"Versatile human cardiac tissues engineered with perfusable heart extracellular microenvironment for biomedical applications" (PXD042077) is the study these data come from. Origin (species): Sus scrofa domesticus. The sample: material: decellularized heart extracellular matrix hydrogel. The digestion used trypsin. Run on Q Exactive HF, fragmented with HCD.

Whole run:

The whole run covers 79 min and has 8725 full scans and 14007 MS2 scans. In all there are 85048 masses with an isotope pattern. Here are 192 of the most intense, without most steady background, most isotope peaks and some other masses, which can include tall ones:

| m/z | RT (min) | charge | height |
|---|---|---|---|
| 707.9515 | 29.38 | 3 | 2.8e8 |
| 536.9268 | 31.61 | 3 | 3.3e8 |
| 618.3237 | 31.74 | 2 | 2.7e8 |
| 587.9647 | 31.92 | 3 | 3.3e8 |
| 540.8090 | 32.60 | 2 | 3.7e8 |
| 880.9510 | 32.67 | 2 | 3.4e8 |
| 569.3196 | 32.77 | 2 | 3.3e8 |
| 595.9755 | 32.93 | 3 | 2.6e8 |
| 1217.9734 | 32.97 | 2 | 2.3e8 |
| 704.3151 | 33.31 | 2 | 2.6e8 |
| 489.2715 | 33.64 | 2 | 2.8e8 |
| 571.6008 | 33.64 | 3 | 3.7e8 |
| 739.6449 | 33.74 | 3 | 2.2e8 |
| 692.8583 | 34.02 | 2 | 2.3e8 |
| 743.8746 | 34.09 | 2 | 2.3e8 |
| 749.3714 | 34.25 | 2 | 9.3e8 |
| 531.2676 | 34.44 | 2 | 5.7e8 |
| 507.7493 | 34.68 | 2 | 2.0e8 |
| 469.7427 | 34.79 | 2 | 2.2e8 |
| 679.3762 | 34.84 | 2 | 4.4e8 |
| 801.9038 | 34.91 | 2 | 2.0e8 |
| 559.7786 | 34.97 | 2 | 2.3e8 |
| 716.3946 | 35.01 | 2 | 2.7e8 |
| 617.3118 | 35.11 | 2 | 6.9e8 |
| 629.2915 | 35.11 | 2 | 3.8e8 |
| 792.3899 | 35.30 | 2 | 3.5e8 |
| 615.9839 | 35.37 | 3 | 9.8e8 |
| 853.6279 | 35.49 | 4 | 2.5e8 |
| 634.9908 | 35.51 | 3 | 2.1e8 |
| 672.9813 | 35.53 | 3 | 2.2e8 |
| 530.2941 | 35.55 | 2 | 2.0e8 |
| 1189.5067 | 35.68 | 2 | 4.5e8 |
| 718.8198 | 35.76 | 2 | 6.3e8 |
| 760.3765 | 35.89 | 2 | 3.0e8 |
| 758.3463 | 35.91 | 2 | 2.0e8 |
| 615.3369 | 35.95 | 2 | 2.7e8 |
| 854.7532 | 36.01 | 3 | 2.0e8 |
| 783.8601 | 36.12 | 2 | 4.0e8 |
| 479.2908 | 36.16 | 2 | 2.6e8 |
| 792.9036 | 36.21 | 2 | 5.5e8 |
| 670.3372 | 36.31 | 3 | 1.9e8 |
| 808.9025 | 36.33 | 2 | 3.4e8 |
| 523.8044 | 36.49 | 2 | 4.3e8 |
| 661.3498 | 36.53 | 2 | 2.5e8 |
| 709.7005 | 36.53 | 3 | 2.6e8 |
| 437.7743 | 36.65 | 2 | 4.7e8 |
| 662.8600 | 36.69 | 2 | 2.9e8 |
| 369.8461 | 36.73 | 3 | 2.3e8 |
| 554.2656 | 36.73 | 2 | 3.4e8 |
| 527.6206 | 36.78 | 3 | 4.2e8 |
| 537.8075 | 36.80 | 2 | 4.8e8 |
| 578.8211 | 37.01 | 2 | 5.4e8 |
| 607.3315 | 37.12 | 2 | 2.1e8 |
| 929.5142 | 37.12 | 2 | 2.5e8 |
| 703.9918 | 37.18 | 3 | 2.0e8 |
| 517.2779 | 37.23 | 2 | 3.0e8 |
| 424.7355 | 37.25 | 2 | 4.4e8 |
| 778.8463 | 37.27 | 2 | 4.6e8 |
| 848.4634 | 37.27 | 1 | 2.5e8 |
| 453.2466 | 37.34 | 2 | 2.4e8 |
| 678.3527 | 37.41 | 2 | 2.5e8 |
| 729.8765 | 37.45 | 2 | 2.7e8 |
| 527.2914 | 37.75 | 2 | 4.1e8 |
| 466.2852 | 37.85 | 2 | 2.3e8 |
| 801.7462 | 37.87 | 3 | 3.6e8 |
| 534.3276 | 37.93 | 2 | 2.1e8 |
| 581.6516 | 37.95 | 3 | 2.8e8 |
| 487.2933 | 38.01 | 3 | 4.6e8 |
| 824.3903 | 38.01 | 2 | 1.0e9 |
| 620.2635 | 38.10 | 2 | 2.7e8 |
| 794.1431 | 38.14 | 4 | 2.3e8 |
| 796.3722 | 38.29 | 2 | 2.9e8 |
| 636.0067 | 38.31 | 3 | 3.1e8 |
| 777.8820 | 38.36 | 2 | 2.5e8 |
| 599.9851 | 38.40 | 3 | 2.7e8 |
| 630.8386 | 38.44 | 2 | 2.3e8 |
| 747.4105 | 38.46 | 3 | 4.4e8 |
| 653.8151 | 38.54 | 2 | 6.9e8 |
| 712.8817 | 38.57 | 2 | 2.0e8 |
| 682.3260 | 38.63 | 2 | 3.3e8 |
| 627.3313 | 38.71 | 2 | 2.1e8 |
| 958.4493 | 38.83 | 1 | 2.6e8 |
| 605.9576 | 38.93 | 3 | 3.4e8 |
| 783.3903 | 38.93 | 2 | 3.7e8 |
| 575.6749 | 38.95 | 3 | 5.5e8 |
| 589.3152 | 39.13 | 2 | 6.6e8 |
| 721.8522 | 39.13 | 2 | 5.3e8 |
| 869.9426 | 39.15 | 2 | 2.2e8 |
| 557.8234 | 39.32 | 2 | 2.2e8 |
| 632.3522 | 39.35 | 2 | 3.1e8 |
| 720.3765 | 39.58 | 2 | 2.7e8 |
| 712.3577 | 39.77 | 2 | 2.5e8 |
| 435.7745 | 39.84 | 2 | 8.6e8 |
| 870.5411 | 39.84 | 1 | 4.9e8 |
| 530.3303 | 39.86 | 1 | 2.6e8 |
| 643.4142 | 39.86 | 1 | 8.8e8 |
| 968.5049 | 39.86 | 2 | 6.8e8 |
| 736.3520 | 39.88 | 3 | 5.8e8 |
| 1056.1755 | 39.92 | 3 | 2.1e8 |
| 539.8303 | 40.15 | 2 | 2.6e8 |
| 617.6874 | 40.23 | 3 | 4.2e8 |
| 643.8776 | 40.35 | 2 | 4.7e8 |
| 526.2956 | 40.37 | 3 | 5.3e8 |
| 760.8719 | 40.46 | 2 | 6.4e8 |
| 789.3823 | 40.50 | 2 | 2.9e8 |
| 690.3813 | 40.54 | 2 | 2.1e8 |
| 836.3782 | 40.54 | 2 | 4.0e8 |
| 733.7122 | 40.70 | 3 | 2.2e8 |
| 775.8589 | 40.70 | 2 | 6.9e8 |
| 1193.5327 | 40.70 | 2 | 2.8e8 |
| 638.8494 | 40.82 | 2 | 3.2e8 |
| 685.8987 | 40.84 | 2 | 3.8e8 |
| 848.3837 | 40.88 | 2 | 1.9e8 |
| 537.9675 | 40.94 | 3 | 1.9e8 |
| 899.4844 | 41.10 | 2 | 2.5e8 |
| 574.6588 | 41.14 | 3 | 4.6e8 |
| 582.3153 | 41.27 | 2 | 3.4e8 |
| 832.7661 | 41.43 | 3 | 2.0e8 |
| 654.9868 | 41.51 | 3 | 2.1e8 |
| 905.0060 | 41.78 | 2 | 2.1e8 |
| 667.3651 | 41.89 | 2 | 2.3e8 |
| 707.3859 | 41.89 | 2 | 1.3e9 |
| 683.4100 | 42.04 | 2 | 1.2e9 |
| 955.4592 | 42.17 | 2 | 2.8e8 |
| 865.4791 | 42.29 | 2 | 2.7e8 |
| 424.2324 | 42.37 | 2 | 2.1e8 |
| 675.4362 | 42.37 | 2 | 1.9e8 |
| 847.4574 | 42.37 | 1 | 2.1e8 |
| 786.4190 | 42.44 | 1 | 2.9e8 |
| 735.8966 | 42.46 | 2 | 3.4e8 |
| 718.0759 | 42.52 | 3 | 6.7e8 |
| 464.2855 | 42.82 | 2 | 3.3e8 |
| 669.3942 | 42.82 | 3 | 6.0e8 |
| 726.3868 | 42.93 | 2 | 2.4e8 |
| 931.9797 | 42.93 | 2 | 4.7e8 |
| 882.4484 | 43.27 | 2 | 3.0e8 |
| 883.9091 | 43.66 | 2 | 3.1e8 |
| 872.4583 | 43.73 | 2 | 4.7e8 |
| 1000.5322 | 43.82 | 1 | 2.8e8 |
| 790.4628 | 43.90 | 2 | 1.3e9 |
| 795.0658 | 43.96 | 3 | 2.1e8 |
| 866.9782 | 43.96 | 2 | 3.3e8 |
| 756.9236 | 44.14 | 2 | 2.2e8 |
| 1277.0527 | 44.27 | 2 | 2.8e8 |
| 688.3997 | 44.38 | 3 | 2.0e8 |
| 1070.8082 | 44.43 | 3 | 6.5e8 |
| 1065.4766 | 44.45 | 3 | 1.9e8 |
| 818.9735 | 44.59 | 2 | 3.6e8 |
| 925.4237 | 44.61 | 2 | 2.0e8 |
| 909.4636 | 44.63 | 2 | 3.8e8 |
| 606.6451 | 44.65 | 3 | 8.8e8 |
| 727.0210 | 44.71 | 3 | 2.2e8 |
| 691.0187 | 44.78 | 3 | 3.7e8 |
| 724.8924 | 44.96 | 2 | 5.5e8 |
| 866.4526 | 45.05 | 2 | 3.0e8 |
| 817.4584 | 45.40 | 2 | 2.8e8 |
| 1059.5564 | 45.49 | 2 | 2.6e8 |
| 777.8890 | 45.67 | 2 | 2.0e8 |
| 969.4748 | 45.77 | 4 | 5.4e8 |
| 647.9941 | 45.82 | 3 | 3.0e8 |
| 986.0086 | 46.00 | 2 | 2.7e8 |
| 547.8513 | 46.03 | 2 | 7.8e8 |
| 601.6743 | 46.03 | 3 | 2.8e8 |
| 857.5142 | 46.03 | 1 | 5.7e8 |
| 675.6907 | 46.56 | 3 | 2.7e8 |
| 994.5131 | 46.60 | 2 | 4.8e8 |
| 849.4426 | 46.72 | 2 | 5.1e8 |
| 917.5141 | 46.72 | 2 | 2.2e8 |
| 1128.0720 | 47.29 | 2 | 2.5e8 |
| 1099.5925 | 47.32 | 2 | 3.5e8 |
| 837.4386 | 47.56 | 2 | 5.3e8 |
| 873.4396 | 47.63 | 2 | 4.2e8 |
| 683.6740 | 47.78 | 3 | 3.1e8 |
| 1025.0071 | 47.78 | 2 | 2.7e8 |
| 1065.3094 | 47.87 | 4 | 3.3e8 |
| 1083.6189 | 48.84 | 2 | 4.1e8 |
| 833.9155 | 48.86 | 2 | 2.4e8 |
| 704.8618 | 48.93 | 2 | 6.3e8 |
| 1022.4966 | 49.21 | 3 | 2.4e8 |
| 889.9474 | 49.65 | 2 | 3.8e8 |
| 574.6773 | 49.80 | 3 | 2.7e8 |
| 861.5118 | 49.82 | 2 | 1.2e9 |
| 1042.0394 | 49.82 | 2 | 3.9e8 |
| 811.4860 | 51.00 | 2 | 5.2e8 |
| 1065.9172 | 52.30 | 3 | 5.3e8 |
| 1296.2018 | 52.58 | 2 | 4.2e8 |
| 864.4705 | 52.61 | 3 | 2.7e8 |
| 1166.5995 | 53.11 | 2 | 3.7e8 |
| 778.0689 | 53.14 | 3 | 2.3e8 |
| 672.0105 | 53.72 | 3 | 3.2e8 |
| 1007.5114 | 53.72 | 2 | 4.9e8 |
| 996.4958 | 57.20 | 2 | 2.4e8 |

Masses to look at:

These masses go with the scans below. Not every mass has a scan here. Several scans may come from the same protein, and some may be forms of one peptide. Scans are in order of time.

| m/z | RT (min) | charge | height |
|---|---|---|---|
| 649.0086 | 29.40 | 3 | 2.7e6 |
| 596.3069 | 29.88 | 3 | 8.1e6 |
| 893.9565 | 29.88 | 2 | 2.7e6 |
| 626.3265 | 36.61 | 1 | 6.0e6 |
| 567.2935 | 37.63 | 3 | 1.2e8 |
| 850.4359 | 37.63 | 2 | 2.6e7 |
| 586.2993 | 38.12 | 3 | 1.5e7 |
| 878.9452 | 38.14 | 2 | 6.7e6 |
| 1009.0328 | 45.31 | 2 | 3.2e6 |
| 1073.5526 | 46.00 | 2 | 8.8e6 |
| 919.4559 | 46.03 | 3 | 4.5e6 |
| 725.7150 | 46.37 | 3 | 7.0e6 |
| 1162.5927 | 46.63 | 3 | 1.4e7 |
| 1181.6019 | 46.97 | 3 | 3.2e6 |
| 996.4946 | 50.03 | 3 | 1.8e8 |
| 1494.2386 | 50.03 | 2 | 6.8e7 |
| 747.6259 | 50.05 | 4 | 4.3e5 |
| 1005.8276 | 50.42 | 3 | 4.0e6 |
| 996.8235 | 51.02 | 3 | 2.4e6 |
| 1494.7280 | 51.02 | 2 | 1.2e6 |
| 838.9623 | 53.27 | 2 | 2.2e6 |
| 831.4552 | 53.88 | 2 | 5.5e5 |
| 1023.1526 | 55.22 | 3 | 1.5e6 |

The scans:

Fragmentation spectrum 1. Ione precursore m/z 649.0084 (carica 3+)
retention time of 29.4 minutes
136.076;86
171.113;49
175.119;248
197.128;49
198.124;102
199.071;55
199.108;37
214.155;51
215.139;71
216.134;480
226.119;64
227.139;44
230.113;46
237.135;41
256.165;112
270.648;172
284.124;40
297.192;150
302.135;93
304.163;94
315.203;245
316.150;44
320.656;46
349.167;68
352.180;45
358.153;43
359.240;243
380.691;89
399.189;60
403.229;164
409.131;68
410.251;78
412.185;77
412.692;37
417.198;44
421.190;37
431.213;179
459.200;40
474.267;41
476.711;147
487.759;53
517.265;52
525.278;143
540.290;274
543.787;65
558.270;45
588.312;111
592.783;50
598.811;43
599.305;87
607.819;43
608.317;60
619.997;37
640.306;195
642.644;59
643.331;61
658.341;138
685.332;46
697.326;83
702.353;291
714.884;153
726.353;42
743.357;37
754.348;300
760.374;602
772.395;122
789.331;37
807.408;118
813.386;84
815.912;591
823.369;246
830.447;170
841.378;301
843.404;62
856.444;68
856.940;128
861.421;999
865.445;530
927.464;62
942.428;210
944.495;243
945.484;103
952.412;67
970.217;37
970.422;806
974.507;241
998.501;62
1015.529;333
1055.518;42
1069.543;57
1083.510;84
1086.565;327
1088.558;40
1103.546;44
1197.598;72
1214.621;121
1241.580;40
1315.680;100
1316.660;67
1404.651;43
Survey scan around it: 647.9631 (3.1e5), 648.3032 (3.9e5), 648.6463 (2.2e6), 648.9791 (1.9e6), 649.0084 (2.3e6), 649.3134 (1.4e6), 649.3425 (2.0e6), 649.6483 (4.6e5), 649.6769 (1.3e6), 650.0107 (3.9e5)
Explained peaks:
175.12: y1
197.13: internal LT-18
198.12: b2-18
199.11: b2-17
215.14: internal LT
216.13: b2
230.11: internal TQ
284.12: internal VSD-18
297.19: b3-18
302.14: internal VSD
315.20: b3
316.15: internal SDL
359.24: y3
417.20: internal SDLT
474.27: y4
517.27: b5
543.79: y10^2
588.31: y5
598.81: y11-18^2
599.31: y11-17^2
607.82: y11^2
608.32: y11^2 iso1
620.00: y17^3
643.33: prec-17^3
658.34: y12^2
685.33: y6-17
702.35: y6
714.88: y13^2
772.40: y14^2
815.91: y15^2
830.45: y7
856.44: y16-18^2
856.94: y16-17^2
865.45: y16^2
927.46: y8-17
944.50: y8
998.50: y9-17
1015.53: y9
1069.54: y10-17
1086.57: y10
1197.60: y11-17
1214.62: y11
1315.68: y12
Possible sequences:
- SKVSDLTQAANKNNDALR, 99%

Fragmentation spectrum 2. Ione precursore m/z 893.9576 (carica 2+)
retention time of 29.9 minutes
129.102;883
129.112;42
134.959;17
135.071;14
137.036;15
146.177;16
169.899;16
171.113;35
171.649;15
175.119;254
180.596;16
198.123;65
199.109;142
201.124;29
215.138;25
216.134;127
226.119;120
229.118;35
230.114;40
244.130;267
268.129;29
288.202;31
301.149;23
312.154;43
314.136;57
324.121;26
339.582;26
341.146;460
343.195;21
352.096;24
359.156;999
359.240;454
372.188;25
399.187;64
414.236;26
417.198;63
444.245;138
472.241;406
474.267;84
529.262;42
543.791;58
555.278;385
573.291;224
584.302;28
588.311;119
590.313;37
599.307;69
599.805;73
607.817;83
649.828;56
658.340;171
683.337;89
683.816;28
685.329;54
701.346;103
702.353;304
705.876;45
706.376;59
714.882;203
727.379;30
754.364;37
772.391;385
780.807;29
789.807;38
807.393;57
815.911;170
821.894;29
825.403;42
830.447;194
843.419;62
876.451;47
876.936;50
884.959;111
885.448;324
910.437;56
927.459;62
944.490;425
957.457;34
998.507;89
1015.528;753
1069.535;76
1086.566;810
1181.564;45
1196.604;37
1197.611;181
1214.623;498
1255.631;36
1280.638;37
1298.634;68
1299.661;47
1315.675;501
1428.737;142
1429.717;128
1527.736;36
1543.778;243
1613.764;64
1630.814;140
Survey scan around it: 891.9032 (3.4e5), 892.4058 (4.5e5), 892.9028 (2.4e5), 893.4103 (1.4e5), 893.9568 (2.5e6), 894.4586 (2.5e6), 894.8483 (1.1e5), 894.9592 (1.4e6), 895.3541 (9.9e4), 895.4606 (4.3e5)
Against scan 1, the neutral mass is about 158.10 Da lighter. Shared peaks include scan 1's y10, y10^2, y11, y11^2, y12, y12^2, y13^2 and y15^2. Moved by the same mass: scan 1's b5 to 359.16 (b3 here).
Explained peaks:
129.10: a1
129.11: imm(R)
175.12: y1
201.12: internal DL-28
215.14: internal LT
216.13: a2
226.12: b2-18
229.12: internal DL
230.11: internal TQ
244.13: b2
288.20: y2
301.15: internal TQA
341.15: b3-18
343.20: internal LTQ
359.16: b3
359.24: y3
372.19: internal TQAA
414.24: internal LTQA
417.20: internal SDLT
444.25: a4
472.24: b4
474.27: y4
543.79: y10^2
555.28: b5-18
573.29: b5
588.31: y5
599.31: y11-17^2
599.81: y11-17^2 iso1
607.82: y11^2
649.83: y12-17^2
658.34: y12^2
683.34: b6-18
685.33: y6-17
701.35: b6
702.35: y6
705.88: y13-18^2
706.38: y13-18^2 iso1
714.88: y13^2
772.39: b7
807.39: y15-17^2
815.91: y15^2
825.40: b8-18
830.45: y7
843.42: b8
884.96: prec-18^2
885.45: prec-17^2
927.46: y8-17
944.49: y8
957.46: b9
998.51: y9-17
1015.53: y9
1069.54: y10-17
1086.57: y10
1196.60: y11-18
1214.62: y11
1298.63: y12-17
1315.68: y12
1543.78: y14
1630.81: y15
Possible sequences:
- [+57.0215]-VSDLTQAANKNNDALR, 90%

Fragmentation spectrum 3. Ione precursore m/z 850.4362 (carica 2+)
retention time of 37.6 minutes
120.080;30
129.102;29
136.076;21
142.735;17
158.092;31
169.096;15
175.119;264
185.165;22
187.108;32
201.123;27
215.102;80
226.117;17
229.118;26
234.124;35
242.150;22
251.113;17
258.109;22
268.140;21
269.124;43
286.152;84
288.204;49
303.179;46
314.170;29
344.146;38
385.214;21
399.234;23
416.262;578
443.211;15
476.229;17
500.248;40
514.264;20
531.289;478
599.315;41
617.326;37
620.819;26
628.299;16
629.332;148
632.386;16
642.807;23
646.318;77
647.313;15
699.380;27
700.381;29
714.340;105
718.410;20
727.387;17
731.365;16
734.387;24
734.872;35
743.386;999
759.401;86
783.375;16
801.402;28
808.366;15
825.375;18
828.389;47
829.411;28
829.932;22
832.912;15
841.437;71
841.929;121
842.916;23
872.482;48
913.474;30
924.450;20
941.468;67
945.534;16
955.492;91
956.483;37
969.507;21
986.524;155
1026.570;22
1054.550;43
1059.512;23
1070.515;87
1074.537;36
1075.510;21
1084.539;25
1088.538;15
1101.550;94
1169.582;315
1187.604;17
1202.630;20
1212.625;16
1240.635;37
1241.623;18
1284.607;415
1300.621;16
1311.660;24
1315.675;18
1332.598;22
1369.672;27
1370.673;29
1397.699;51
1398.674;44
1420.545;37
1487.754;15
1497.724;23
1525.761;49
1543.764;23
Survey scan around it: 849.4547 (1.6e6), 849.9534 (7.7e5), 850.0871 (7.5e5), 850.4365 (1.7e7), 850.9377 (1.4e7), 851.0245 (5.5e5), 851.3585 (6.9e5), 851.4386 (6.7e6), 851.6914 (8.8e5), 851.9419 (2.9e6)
Explained peaks:
158.09: y1-17
175.12: y1
187.11: a2
201.12: internal VE-28
215.10: b2
229.12: internal VE
242.15: internal LQ
286.15: y2-17
303.18: y2
314.17: b3
344.15: internal DVE
399.23: y3-17
416.26: y3
443.21: b4
500.25: internal DVER
514.26: y4-17
531.29: y4
599.32: b5
620.82: y10-17^2
628.30: y5-18
629.33: y10^2
642.81: b11^2
646.32: y5
714.34: b6
734.39: y12-18^2
734.87: y12-17^2
743.39: y12^2
759.40: y6
828.39: b7
841.44: prec-18^2
841.93: prec-17^2
872.48: y7
913.47: a8
924.45: b8-17
941.47: b8
969.51: y8-17
986.52: y8
1054.55: b9
1084.54: y9-17
1101.55: y9
1169.58: b10
1240.64: y10-17
1284.61: b11
1369.67: y11-17
1370.67: y11-17 iso1
1397.70: b12
1525.76: b13
Possible sequences:
- VDVERDNLLDDLQR, 99%

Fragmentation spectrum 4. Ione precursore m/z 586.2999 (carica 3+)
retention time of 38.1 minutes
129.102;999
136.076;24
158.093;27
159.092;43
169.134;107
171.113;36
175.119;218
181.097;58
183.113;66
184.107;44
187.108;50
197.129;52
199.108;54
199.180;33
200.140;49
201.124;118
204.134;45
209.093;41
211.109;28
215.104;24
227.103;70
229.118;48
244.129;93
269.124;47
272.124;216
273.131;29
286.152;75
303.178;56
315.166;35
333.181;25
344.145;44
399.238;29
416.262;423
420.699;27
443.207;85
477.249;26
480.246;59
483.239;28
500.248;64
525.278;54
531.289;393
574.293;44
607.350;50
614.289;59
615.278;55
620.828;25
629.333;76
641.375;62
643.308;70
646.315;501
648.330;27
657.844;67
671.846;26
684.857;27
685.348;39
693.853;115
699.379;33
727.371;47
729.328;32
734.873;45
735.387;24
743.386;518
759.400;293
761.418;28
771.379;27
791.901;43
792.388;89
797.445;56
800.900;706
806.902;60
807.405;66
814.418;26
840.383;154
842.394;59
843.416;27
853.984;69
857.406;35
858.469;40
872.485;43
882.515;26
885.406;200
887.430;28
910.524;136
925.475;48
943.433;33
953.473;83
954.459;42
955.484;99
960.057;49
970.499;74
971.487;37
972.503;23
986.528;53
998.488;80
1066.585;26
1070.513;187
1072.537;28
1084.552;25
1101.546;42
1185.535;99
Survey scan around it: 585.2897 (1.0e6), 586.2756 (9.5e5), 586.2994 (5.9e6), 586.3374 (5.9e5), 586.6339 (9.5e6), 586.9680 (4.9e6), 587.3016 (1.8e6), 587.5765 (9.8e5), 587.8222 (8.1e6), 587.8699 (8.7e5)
Relative to scan 3, this peptide measures about 57.02 Da heavier. The peaks in common include scan 3's y4, y5, y6, y7, y8, y9, y10^2 and y12^2. Moved by the same mass: that scan's b2 to 272.12, b7 to 885.41, b8 to 998.49.
Explained peaks:
129.10: a1
158.09: y1-17
175.12: y1
187.11: internal DV-28
201.12: internal VE-28
211.11: internal VE-18
215.10: internal DV
229.12: internal VE
244.13: a2
272.12: b2
286.15: y2-17
303.18: y2
344.15: internal DVE
399.24: y3-17
416.26: y3
443.21: b7^2
500.25: internal DVER
531.29: y4
629.33: y10^2
646.32: y5
693.85: y11^2
734.87: y12-17^2
743.39: y12^2
759.40: y6
792.39: y13-17^2
800.90: y13^2
857.41: a7
872.49: y7
885.41: b7
970.50: a8
986.53: y8
998.49: b8
1101.55: y9
Possible sequences:
- [+57.0215]-VDVERDNLLDDLQR, 85%

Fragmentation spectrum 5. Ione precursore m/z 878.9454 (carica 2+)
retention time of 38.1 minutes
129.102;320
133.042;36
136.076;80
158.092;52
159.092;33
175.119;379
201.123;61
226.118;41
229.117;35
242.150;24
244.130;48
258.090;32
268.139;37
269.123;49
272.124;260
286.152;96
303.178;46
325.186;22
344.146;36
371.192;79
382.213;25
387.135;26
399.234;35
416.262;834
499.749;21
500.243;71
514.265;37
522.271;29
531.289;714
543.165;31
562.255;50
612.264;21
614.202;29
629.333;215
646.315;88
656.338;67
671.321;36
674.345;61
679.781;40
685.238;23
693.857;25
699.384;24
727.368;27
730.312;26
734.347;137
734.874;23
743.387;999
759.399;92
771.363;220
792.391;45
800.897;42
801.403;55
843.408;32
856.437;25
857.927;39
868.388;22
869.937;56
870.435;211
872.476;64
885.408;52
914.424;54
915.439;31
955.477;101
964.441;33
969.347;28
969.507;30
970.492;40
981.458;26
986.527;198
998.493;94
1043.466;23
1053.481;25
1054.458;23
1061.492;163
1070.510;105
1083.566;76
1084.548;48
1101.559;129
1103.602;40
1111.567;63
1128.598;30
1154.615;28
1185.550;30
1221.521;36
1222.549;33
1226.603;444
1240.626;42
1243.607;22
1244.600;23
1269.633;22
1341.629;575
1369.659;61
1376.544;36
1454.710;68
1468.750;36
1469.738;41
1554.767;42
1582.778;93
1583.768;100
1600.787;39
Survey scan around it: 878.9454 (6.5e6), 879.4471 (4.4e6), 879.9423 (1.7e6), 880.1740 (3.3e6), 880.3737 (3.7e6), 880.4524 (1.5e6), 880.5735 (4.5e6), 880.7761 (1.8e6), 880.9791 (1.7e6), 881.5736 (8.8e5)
Same neutral mass as scan 4, at another charge and at about the same time. Recurring here: that scan's y6, y7, y8, y9, y10^2, y11^2, y12^2 and y13^2.
Explained peaks:
129.10: a1
158.09: y1-17
175.12: y1
201.12: internal VE-28
229.12: internal VE
242.15: internal LQ
244.13: a2
272.12: b2
286.15: y2-17
303.18: y2
344.15: internal DVE
371.19: b3
399.23: y3-17
416.26: y3
499.75: b8^2
500.24: internal DVER
514.27: y4-17
531.29: y4
629.33: y10^2
646.32: y5
656.34: b5
671.32: b11^2
693.86: y11^2
734.87: y12-17^2
743.39: y12^2
759.40: y6
771.36: b6
792.39: y13-17^2
800.90: y13^2
801.40: y13^2 iso1
868.39: b7-17
869.94: prec-18^2
870.44: prec-17^2
872.48: y7
885.41: b7
969.51: y8-17
970.49: a8
981.46: b8-17
986.53: y8
998.49: b8
1101.56: y9
1111.57: b9
1226.60: b10
1240.63: y10-17
1341.63: b11
1369.66: y11-17
1454.71: b12
1468.75: y12-17
1554.77: a13
1582.78: b13
1583.77: y13-17
1600.79: y13
Possible sequences:
- [+57.0215]-VDVERDNLLDDLQR, 85%

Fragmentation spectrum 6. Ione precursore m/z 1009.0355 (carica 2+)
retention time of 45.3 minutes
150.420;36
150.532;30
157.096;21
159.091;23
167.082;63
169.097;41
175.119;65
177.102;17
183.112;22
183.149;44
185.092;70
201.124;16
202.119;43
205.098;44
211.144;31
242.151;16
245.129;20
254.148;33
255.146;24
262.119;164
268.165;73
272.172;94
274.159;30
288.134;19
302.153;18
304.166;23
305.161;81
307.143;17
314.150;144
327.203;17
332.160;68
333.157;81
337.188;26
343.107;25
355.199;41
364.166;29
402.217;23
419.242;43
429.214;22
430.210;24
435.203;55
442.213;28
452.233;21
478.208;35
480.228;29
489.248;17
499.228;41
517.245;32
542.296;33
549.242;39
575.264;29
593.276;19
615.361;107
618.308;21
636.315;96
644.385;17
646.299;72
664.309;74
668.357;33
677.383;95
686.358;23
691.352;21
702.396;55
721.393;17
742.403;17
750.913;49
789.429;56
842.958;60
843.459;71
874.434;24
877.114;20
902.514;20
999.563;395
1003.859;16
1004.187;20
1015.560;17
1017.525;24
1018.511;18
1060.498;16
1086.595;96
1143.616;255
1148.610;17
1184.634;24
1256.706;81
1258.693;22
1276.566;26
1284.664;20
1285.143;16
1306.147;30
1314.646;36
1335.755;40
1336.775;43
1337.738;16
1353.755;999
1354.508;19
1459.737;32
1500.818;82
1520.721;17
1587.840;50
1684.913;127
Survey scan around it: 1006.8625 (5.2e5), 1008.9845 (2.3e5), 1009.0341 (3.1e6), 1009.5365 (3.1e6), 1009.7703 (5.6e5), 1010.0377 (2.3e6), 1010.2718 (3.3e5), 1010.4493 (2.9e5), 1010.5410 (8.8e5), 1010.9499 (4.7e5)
Explained peaks:
157.10: internal PS-28
167.08: internal PS-18
169.10: internal AP
175.12: y1
177.10: a2
183.11: internal LS-18
183.15: internal PL-28
185.09: internal PS
201.12: internal LS
205.10: b2
211.14: internal PL
245.13: internal FP
255.15: y2-17
262.12: b3
268.17: internal PLG
272.17: y2
305.16: a4
314.15: internal PSF-18
332.16: internal PSF
333.16: b4
355.20: internal PLGS
402.22: y3-17
419.24: y3
429.21: internal PSFP
430.21: b5
489.25: a6
499.23: b6-18
517.25: b6
542.30: internal PSFPL
615.36: y5
636.32: a7
646.30: b7-18
664.31: b7
677.38: y13^2
702.40: y6
742.40: y14-17^2
750.91: y14^2
789.43: y7
842.96: y16^2
843.46: y16^2 iso1
902.51: y8
999.56: y9
1018.51: b11
1086.60: y10
1143.62: y11
1256.71: y12
1335.76: y13-18
1353.76: y13
1500.82: y14
1587.84: y15
1684.91: y16
Possible sequences:
- FGGAPSFPLGSPLSSPVFPR, 99%

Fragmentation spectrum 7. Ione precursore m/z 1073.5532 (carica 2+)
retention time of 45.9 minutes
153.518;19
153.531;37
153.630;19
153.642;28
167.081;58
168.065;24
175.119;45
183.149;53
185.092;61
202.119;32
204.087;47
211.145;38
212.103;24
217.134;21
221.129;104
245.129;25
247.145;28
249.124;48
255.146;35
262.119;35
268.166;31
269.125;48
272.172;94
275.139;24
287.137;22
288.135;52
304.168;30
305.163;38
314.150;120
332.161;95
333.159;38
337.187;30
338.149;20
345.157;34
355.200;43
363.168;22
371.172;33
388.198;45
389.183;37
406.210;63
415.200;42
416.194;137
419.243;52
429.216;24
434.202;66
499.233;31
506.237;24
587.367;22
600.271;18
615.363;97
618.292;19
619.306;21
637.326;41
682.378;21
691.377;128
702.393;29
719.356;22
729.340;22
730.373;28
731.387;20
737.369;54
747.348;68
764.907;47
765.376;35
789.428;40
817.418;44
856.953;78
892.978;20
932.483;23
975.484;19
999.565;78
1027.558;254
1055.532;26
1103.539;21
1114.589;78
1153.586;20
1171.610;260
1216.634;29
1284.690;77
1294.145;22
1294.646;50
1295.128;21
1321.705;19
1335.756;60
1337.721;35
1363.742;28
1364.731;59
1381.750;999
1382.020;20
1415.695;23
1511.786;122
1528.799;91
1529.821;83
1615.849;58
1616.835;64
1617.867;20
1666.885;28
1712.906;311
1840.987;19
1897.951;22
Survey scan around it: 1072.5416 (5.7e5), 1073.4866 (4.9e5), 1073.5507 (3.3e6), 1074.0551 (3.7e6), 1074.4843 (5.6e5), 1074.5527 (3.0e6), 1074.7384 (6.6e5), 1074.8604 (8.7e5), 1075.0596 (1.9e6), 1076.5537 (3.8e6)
Relative to scan 6, this peptide measures about 129.04 Da heavier. Recurring here: that scan's y1, y2, y3, y5 and y6.
Explained peaks:
167.08: internal PS-18
175.12: y1
183.15: internal PL-28
185.09: internal PS
211.15: internal PL
217.13: internal FP-28
221.13: a2
245.13: internal FP
247.15: internal VF
249.12: b2
255.15: y2-17
262.12: internal FGG
268.17: internal PLG
272.17: y2
288.14: b3-18
314.15: internal PSF-18
332.16: internal PSF
345.16: b4-18
355.20: internal PLGS
363.17: b4
406.21: a5
416.19: b5-18
419.24: y3
429.22: internal PSFP
434.20: b5
600.27: b7-18
615.36: y5
618.29: b7
682.38: y13-18^2
691.38: y13^2
702.39: y6
747.35: b8-18
764.91: y14^2
817.42: y7
856.95: y16^2
975.48: b10
1027.56: y9
1114.59: y10
1153.59: y11-18
1171.61: y11
1284.69: y12
1363.74: y13-18
1364.73: y13-17
1381.75: y13
1511.79: y14-17
1528.80: y14
1615.85: y15
1712.91: y16
1840.99: y18
1897.95: y19
Possible sequences:
- TFGGAPSFPLGSPLS[+27.9949]SPVFPR, 70%
- TFGGAPSFPLGS[+27.9949]PLSSPVFPR, 15%
The site of the modification is ambiguous.

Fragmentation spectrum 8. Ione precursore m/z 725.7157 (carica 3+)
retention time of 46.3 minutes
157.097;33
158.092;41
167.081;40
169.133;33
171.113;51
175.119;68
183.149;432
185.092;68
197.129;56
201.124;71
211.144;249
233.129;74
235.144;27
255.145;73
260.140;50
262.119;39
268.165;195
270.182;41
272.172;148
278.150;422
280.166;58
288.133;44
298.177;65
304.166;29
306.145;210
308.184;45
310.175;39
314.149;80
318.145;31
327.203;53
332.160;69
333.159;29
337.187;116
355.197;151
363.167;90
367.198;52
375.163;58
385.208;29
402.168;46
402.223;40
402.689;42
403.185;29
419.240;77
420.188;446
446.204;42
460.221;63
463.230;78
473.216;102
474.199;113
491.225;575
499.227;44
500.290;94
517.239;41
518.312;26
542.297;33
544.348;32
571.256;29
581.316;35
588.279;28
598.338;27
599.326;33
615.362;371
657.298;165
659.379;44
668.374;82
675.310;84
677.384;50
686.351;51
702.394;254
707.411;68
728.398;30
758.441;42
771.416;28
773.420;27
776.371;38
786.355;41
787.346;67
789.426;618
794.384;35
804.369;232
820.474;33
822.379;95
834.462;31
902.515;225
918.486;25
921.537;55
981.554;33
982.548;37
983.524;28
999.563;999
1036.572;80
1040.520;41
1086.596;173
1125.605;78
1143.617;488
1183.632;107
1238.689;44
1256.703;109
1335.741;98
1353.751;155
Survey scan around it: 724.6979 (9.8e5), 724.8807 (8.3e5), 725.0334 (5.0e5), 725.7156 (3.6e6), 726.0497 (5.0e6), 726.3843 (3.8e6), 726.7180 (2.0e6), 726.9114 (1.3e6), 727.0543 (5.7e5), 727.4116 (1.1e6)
Relative to scan 6, this peptide measures about 158.07 Da heavier. Recurring here: that scan's y7, y8, y9, y10, y11, y12, y13 and y13^2. Moved by the same mass: scan 6's b2 to 363.17 (b3 here), b3 to 420.19 (b4 here), b4 to 491.23 (b5 here), b5 to 588.28 (b6 here), b6 to 675.31 (b7 here).
Explained peaks:
157.10: internal PS-28
158.09: y1-17
167.08: internal PS-18
169.13: internal PV-28
171.11: internal LG
175.12: y1
183.15: internal PL-28
185.09: internal PS
197.13: internal PV
201.12: internal LS
211.14: internal PL
255.15: y2-17
262.12: internal FGG
268.17: internal PLG
272.17: y2
278.15: a2
280.17: internal SPL-18
288.13: b2-18
298.18: internal SPL
306.15: b2
308.18: y5^2
314.15: internal PSF-18
332.16: internal PSF
333.16: internal FGGA
355.20: internal PLGS
363.17: b3
385.21: internal SPLS
419.24: y3
420.19: b4
463.23: a5
473.22: b5-18
491.23: b5
500.29: y9^2
518.31: y4
542.30: internal PSFPL
588.28: b6
598.34: y5-17
615.36: y5
657.30: b7-18
668.37: y13-18^2
675.31: b7
677.38: y13^2
702.39: y6
771.42: y7-18
789.43: y7
794.38: a8
804.37: b8-18
822.38: b8
902.52: y8
981.55: y9-18
999.56: y9
1086.60: y10
1125.61: y11-18
1143.62: y11
1238.69: y12-18
1256.70: y12
1335.74: y13-18
1353.75: y13
Possible sequences:
- [+57.0215]-TFGGAPSFPLGSPLSSPVFPR, 70%

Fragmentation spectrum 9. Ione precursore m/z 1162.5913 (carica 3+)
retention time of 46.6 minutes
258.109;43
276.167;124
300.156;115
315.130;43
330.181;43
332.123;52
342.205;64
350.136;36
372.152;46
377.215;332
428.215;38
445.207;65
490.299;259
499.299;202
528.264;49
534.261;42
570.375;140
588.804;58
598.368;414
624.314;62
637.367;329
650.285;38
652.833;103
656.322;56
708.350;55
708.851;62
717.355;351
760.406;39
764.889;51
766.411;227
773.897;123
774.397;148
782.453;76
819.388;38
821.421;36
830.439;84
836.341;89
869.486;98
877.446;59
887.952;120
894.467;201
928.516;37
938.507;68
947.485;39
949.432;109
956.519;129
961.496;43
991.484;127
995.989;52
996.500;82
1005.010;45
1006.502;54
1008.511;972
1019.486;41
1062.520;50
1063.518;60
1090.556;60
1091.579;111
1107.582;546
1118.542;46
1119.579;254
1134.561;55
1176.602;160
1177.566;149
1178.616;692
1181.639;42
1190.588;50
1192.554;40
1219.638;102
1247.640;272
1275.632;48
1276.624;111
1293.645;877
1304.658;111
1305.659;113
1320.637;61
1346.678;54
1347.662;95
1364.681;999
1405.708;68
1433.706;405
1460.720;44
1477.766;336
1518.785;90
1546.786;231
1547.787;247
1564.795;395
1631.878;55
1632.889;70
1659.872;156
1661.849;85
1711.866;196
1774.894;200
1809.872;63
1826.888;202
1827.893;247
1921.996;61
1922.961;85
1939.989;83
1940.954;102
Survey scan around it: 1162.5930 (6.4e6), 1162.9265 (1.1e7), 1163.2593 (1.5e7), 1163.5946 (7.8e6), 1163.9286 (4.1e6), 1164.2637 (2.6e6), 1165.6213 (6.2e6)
Explained peaks:
258.11: internal QE
276.17: y2
300.16: internal GEL
315.13: internal GAGE
332.12: internal DFS-18
342.21: internal LLD
350.14: internal DFS
372.15: internal NQE
377.22: y3
490.30: y4
499.30: b5
570.38: a6
588.80: b12^2
598.37: b6
637.37: y5
652.83: b14^2
708.35: b15-18^2
708.85: b15-18^2 iso1
717.36: b15^2
764.89: b16-18^2
766.41: y6
773.90: b16^2
774.40: b16^2 iso1
782.45: b8
830.44: b17^2
869.49: b9
877.45: y7-17
887.95: b18^2
894.47: y7
928.52: a10
938.51: b10-18
956.52: b10
961.50: b19^2
991.48: y8-17
995.99: b20-18^2
1005.01: b20^2
1008.51: y8
1090.56: y9-17
1091.58: a11
1107.58: y9
1119.58: b11
1176.60: b12
1178.62: y10
1219.64: a13
1247.64: b13
1275.63: y11-18
1276.62: y11-17
1293.65: y11
1304.66: b14
1305.66: b14 iso1
1346.68: y12-18
1347.66: y12-17
1364.68: y12
1405.71: a15
1433.71: b15
1477.77: y13
1518.79: a16
1546.79: b16
1547.79: b16 iso1
1564.80: y14
1631.88: a17
1632.89: a17 iso1
1659.87: b17
1711.87: y15
1774.89: b18
1809.87: y16-17
1826.89: y16
1827.89: y16 iso1
1922.96: y17-17
1939.99: y17
Possible sequences:
- LGATRVPSSSYGAGELLDFSLADAVNQEFLTTR, 99%

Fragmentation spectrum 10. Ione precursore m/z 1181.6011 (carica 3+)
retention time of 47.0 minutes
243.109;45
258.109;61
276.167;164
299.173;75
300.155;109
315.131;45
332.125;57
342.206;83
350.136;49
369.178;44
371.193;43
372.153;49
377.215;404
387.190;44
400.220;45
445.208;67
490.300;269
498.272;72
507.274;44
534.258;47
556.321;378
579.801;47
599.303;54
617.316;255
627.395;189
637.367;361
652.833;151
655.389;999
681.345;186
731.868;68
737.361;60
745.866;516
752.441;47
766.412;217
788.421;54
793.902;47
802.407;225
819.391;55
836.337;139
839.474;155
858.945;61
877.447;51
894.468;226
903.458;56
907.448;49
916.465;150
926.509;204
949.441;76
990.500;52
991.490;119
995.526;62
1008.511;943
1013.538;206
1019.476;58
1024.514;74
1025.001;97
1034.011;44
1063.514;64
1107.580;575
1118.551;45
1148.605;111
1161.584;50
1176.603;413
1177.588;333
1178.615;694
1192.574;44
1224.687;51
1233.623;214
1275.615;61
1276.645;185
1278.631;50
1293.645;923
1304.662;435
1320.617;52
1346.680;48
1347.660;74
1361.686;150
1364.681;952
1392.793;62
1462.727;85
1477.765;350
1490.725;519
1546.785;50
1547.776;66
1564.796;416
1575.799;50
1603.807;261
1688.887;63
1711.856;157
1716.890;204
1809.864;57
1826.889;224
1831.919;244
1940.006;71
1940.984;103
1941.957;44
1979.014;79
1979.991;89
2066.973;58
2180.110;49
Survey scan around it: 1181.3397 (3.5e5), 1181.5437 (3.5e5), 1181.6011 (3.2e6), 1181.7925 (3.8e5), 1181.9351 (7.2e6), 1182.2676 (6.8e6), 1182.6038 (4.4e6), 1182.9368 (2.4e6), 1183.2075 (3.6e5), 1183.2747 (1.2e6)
Relative to scan 9, the neutral mass is about 57.03 Da heavier. The peaks in common include scan 9's y9, y10, y11, y12, y13, y14, y15 and y16. Moved by the same mass: scan 9's b5 to 556.32, b6 to 655.39, b8 to 839.47, b9 to 926.51, b10 to 1013.54.
Explained peaks:
243.11: internal NQ
258.11: internal QE
276.17: y2
299.17: b3
300.16: internal GEL
315.13: internal GAGE
332.13: internal DFS-18
350.14: internal DFS
371.19: internal VPSS
372.15: internal NQE
377.22: y3
387.19: internal SLAD
400.22: b4
490.30: y4
498.27: b10-18^2
507.27: b10^2
556.32: b5
579.80: b11-18^2
617.32: b12^2
627.40: a6
637.37: y5
652.83: b13^2
655.39: b6
681.35: b14^2
745.87: b15^2
752.44: b7
766.41: y6
793.90: b16-17^2
802.41: b16^2
839.47: b8
858.95: b17^2
877.45: y7-17
894.47: y7
916.47: b18^2
926.51: b9
990.50: y8-18
991.49: y8-17
995.53: b10-18
1008.51: y8
1013.54: b10
1024.51: b20-18^2
1025.00: b20-17^2
1107.58: y9
1148.61: a11
1161.58: y10-17
1176.60: b11
1178.62: y10
1233.62: b12
1293.65: y11
1304.66: b13
1346.68: y12-18
1347.66: y12-17
1361.69: b14
1364.68: y12
1462.73: a15
1477.77: y13
1490.73: b15
1546.79: y14-18
1547.78: y14-17
1564.80: y14
1603.81: b16
1711.86: y15
1716.89: b17
1809.86: y16-17
1826.89: y16
1831.92: b18
Possible sequences:
- [+57.0215]-LGATRVPSSSYGAGELLDFSLADAVNQEFLTTR, 60%

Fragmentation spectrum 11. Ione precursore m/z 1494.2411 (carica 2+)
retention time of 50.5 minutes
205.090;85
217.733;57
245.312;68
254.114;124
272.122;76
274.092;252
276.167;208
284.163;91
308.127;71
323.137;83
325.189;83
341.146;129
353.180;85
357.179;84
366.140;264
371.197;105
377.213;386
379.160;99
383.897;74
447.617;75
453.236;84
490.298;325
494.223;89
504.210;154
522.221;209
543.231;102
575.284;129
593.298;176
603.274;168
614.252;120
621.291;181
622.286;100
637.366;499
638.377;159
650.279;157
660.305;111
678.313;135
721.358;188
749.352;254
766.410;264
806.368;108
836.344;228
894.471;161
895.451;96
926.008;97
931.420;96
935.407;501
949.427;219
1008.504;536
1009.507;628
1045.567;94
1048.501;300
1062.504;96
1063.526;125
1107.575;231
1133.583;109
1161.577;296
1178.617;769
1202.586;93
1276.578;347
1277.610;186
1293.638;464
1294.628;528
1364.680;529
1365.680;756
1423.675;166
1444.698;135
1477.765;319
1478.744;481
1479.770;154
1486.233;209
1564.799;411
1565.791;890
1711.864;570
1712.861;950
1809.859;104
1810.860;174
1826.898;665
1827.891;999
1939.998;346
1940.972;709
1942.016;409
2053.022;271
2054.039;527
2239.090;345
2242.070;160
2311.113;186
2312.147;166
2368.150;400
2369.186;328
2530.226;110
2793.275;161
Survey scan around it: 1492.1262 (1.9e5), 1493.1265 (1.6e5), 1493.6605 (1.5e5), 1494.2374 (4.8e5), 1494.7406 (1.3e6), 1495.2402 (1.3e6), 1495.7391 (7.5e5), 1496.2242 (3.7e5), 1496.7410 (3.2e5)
Against scan 9, the neutral mass is about 498.28 Da lighter. The peaks in common include scan 9's y10, y11, y12, y13, y14, y15, y16 and y17. Shifted by that mass: that scan's b8 to 284.16 (b3 here), b9 to 371.20 (b4 here), b11 to 621.29 (b6 here), b12 to 678.31 (b7 here), b13 to 749.35 (b8 here).
Explained peaks:
254.11: internal PSS-18
272.12: internal PSS
276.17: y2
284.16: b3
353.18: b4-18
357.18: internal ADAV
371.20: b4
377.21: y3
379.16: internal SYGA
490.30: y4
522.22: internal PSSSY
603.27: b6-18
621.29: b6
637.37: y5
660.31: b7-18
678.31: b7
749.35: b8
766.41: y6
806.37: b9
894.47: y7
935.41: b10
1008.50: y8
1009.51: y8 iso1
1048.50: b11
1107.58: y9
1133.58: a12
1161.58: b12
1178.62: y10
1293.64: y11
1364.68: y12
1365.68: y12 iso1
1423.68: b14
1444.70: y27^2
1477.77: y13
1564.80: y14
1711.86: y15
1712.86: y15 iso1
1809.86: b18
1810.86: b18 iso1
1826.90: y16
1827.89: y16 iso1
1940.00: y17
2053.02: y18
2054.04: y18 iso1
2239.09: y20
2530.23: y23
Possible sequences:
- VPSSSYGAGELLDFSLADAVNQEFLTTR, 99%

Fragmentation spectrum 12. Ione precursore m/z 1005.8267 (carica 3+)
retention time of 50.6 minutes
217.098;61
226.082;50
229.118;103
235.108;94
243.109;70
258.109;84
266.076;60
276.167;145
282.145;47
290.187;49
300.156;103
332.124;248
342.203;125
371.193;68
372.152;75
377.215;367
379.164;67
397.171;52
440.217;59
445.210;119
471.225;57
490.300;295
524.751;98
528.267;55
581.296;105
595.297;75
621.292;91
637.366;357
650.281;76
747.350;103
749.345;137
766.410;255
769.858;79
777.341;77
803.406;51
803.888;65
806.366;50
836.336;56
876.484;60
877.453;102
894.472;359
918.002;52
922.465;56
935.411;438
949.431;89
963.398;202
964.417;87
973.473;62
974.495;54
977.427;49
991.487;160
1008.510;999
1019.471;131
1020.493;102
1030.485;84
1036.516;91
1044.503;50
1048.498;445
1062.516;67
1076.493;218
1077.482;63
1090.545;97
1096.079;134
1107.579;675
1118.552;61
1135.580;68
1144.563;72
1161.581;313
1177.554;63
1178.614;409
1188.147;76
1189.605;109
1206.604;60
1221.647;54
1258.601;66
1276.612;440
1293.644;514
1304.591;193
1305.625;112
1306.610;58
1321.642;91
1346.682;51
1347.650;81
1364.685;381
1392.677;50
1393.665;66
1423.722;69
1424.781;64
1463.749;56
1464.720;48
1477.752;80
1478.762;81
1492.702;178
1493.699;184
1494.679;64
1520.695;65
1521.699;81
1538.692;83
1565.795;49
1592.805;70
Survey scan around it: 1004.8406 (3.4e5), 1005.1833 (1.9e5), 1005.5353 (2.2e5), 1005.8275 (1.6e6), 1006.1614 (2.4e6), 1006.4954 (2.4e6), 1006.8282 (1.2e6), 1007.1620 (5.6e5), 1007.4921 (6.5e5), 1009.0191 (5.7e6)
Explained peaks: none made
Possible sequences: unidentified

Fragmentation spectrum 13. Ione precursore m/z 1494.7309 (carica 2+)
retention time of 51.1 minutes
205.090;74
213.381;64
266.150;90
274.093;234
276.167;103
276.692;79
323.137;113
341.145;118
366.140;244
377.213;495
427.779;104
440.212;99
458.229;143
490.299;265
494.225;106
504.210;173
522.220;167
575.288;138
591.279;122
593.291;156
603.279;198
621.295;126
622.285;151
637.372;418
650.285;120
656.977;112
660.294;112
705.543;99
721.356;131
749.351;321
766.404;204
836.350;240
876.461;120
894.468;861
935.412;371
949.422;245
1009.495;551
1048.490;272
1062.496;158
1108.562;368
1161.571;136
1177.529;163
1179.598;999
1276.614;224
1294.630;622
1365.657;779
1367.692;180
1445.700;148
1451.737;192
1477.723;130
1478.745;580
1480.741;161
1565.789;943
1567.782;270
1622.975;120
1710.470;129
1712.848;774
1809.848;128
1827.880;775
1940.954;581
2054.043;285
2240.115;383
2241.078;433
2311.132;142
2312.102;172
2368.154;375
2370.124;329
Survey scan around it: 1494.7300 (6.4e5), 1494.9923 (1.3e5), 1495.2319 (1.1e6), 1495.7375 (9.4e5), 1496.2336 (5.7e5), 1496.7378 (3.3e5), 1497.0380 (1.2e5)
Compared with scan 11, this peptide measures about 0.98 Da heavier. Shared peaks include scan 11's b12, b18, y2, y3, y4, y5, y6 and y7. Shifted by that mass: scan 11's y8 to 1009.50, y9 to 1108.56, y10 to 1179.60, y11 to 1294.63, y12 to 1365.66.
Explained peaks:
266.15: b3-18
276.17: y2
377.21: y3
440.21: b5-18
458.23: b5
490.30: y4
522.22: internal PSSSY
593.29: a6
603.28: b6-18
621.30: b6
637.37: y5
660.29: b7-18
721.36: a8
749.35: b8
766.40: y6
876.46: y7-18
894.47: y7
935.41: b10
1009.50: y8
1048.49: b11
1108.56: y9
1161.57: b12
1179.60: y10
1276.61: b13
1294.63: y11
1365.66: y12
1478.75: y13
1565.79: y14
1712.85: y15
1809.85: b18
1827.88: y16
1940.95: y17
2054.04: y18
2240.12: y20
2311.13: y21
2368.15: y22
Possible sequences:
- VPSSSYGAGELLDFSLADAVN[+0.9840]QEFLTTR, 98%

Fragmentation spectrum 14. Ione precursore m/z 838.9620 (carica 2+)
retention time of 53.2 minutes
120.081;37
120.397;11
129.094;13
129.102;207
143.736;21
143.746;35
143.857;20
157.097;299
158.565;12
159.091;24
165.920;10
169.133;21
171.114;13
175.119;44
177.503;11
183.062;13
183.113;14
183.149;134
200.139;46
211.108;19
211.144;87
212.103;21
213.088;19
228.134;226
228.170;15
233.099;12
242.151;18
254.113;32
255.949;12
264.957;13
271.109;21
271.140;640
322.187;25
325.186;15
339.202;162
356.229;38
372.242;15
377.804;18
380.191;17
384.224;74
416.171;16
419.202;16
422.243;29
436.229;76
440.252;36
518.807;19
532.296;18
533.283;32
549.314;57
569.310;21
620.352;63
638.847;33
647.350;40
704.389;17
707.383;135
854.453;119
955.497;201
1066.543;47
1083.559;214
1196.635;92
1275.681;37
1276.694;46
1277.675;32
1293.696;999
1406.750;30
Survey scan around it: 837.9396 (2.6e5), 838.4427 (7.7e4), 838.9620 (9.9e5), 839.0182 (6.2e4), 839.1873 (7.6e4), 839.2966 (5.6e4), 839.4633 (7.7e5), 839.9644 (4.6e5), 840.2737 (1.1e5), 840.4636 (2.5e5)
Explained peaks:
120.08: imm(F)
129.10: a1
157.10: b1
175.12: y1
183.15: internal LP-28
200.14: internal NL-28
211.14: internal LP
228.13: internal NL
242.15: internal IQ
254.11: b2-17
271.14: b2
322.19: y2
325.19: internal NLP
339.20: internal PIQ
356.23: a3
384.22: b3
419.20: y3-17
436.23: y3
440.25: internal PIQT
533.28: y9-18^2
549.31: y4
620.35: y5
647.35: y11^2
707.38: y6
854.45: y7
955.50: y8
1083.56: y9
1196.64: y10
1275.68: y11-18
1276.69: y11-18 iso1
1293.70: y11
Possible sequences:
- [+43.0058]-INLPIQTFSALNFR, 85%

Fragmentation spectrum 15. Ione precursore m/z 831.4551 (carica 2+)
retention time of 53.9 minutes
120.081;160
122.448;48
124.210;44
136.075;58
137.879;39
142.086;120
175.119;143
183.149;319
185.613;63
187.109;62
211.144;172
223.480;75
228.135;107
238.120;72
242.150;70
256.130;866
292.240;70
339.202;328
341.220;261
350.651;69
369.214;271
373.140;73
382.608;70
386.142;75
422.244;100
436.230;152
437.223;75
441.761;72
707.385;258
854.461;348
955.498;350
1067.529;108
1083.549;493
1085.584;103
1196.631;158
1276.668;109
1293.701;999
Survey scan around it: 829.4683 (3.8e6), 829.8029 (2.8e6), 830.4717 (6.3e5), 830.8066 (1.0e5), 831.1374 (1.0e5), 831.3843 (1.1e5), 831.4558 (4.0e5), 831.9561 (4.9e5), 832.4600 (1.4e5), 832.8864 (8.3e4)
Against scan 14, this peptide measures about 15.01 Da lighter. Recurring here: scan 14's y1, y3, y6, y7, y8 and y11. Moved by the same mass: scan 14's b1 to 142.09, b2 to 256.13, b3 to 369.21.
Explained peaks:
120.08: imm(F)
142.09: b1
175.12: y1
183.15: internal LP-28
211.14: internal LP
228.14: a2
238.12: b2-18
242.15: internal IQ
256.13: b2
339.20: internal PIQ
341.22: a3
369.21: b3
436.23: y3
707.39: y6
854.46: y7
955.50: y8
1276.67: y11-17
1293.70: y11
Possible sequences:
- [+27.9949]-INLPIQTFSALNFR, 80%

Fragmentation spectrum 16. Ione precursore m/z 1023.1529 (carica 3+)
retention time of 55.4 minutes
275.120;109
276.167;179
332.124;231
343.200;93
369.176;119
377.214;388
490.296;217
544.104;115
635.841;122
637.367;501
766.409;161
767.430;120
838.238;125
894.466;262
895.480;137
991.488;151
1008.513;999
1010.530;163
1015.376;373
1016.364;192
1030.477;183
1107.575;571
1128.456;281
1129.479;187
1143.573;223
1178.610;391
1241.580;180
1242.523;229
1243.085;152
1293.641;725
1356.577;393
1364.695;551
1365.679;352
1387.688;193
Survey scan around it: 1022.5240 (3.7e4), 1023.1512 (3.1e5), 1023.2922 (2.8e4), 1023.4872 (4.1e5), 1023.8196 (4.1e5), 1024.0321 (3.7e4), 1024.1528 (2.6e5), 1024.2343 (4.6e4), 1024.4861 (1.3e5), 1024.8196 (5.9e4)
Explained peaks:
276.17: y2
377.21: y3
490.30: y4
637.37: y5
766.41: y6
894.47: y7
991.49: y8-17
1008.51: y8
1015.38: b10
1030.48: b11-98
1107.58: y9
1128.46: b11
1143.57: b12-98
1178.61: y10
1293.64: y11
1356.58: b13
1364.70: y12
Possible sequences:
- VPSS[+79.9663]SYGAGELLDFSLADAVNQEFLTTR, 30%
- VPSSS[+79.9663]YGAGELLDFSLADAVNQEFLTTR, 25%
- VPS[+79.9663]SSYGAGELLDFSLADAVNQEFLTTR, 25%
- VPSSSY[+79.9663]GAGELLDFSLADAVNQEFLTTR, 15%
The site of the modification is ambiguous.

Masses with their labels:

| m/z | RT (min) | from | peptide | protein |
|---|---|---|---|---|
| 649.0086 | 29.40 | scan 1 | SKVSDLTQAANKNNDALR | DES |
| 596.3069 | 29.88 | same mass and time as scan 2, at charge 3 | [+57.0215]-VSDLTQAANKNNDALR | DES |
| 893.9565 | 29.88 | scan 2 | [+57.0215]-VSDLTQAANKNNDALR | DES |
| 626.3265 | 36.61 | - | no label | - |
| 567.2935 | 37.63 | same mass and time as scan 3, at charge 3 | VDVERDNLLDDLQR | DES |
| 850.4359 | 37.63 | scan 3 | VDVERDNLLDDLQR | DES |
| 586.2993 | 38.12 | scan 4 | [+57.0215]-VDVERDNLLDDLQR | DES |
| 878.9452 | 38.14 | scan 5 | [+57.0215]-VDVERDNLLDDLQR | DES |
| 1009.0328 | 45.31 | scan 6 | FGGAPSFPLGSPLSSPVFPR | DES |
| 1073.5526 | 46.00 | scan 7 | TFGGAPSFPLGSPLS[+27.9949]SPVFPR (site uncertain) | DES |
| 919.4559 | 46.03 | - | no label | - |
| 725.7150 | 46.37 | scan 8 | [+57.0215]-TFGGAPSFPLGSPLSSPVFPR (uncertain) | DES, if the peptide is right |
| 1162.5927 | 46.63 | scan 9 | LGATRVPSSSYGAGELLDFSLADAVNQEFLTTR | DES |
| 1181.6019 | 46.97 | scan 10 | [+57.0215]-LGATRVPSSSYGAGELLDFSLADAVNQEFLTTR (uncertain) | DES, if the peptide is right |
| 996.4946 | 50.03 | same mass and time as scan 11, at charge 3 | VPSSSYGAGELLDFSLADAVNQEFLTTR | DES |
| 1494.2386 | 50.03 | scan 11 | VPSSSYGAGELLDFSLADAVNQEFLTTR | DES |
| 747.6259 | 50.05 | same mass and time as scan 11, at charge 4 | VPSSSYGAGELLDFSLADAVNQEFLTTR | DES |
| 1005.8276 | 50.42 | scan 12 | no label | - |
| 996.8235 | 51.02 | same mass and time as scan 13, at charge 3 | VPSSSYGAGELLDFSLADAVN[+0.9840]QEFLTTR | DES |
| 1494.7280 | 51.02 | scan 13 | VPSSSYGAGELLDFSLADAVN[+0.9840]QEFLTTR | DES |
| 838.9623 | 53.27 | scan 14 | [+43.0058]-INLPIQTFSALNFR | DES |
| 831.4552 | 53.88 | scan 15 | [+27.9949]-INLPIQTFSALNFR (uncertain) | DES, if the peptide is right |
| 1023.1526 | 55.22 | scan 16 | VPSS[+79.9663]SYGAGELLDFSLADAVNQEFLTTR (site uncertain) | DES |

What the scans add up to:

- Scans 1, 2, 3, 4, 5, 6, 7, 9, 11, 13, 14 and 16: 8 peptides of Desmin (DES, P02540). These scans cover residues 17-37, 74-106, 177-190, 299-316 and 417-430 of its 471 residues. Scans 8, 10 and 15 may belong here too.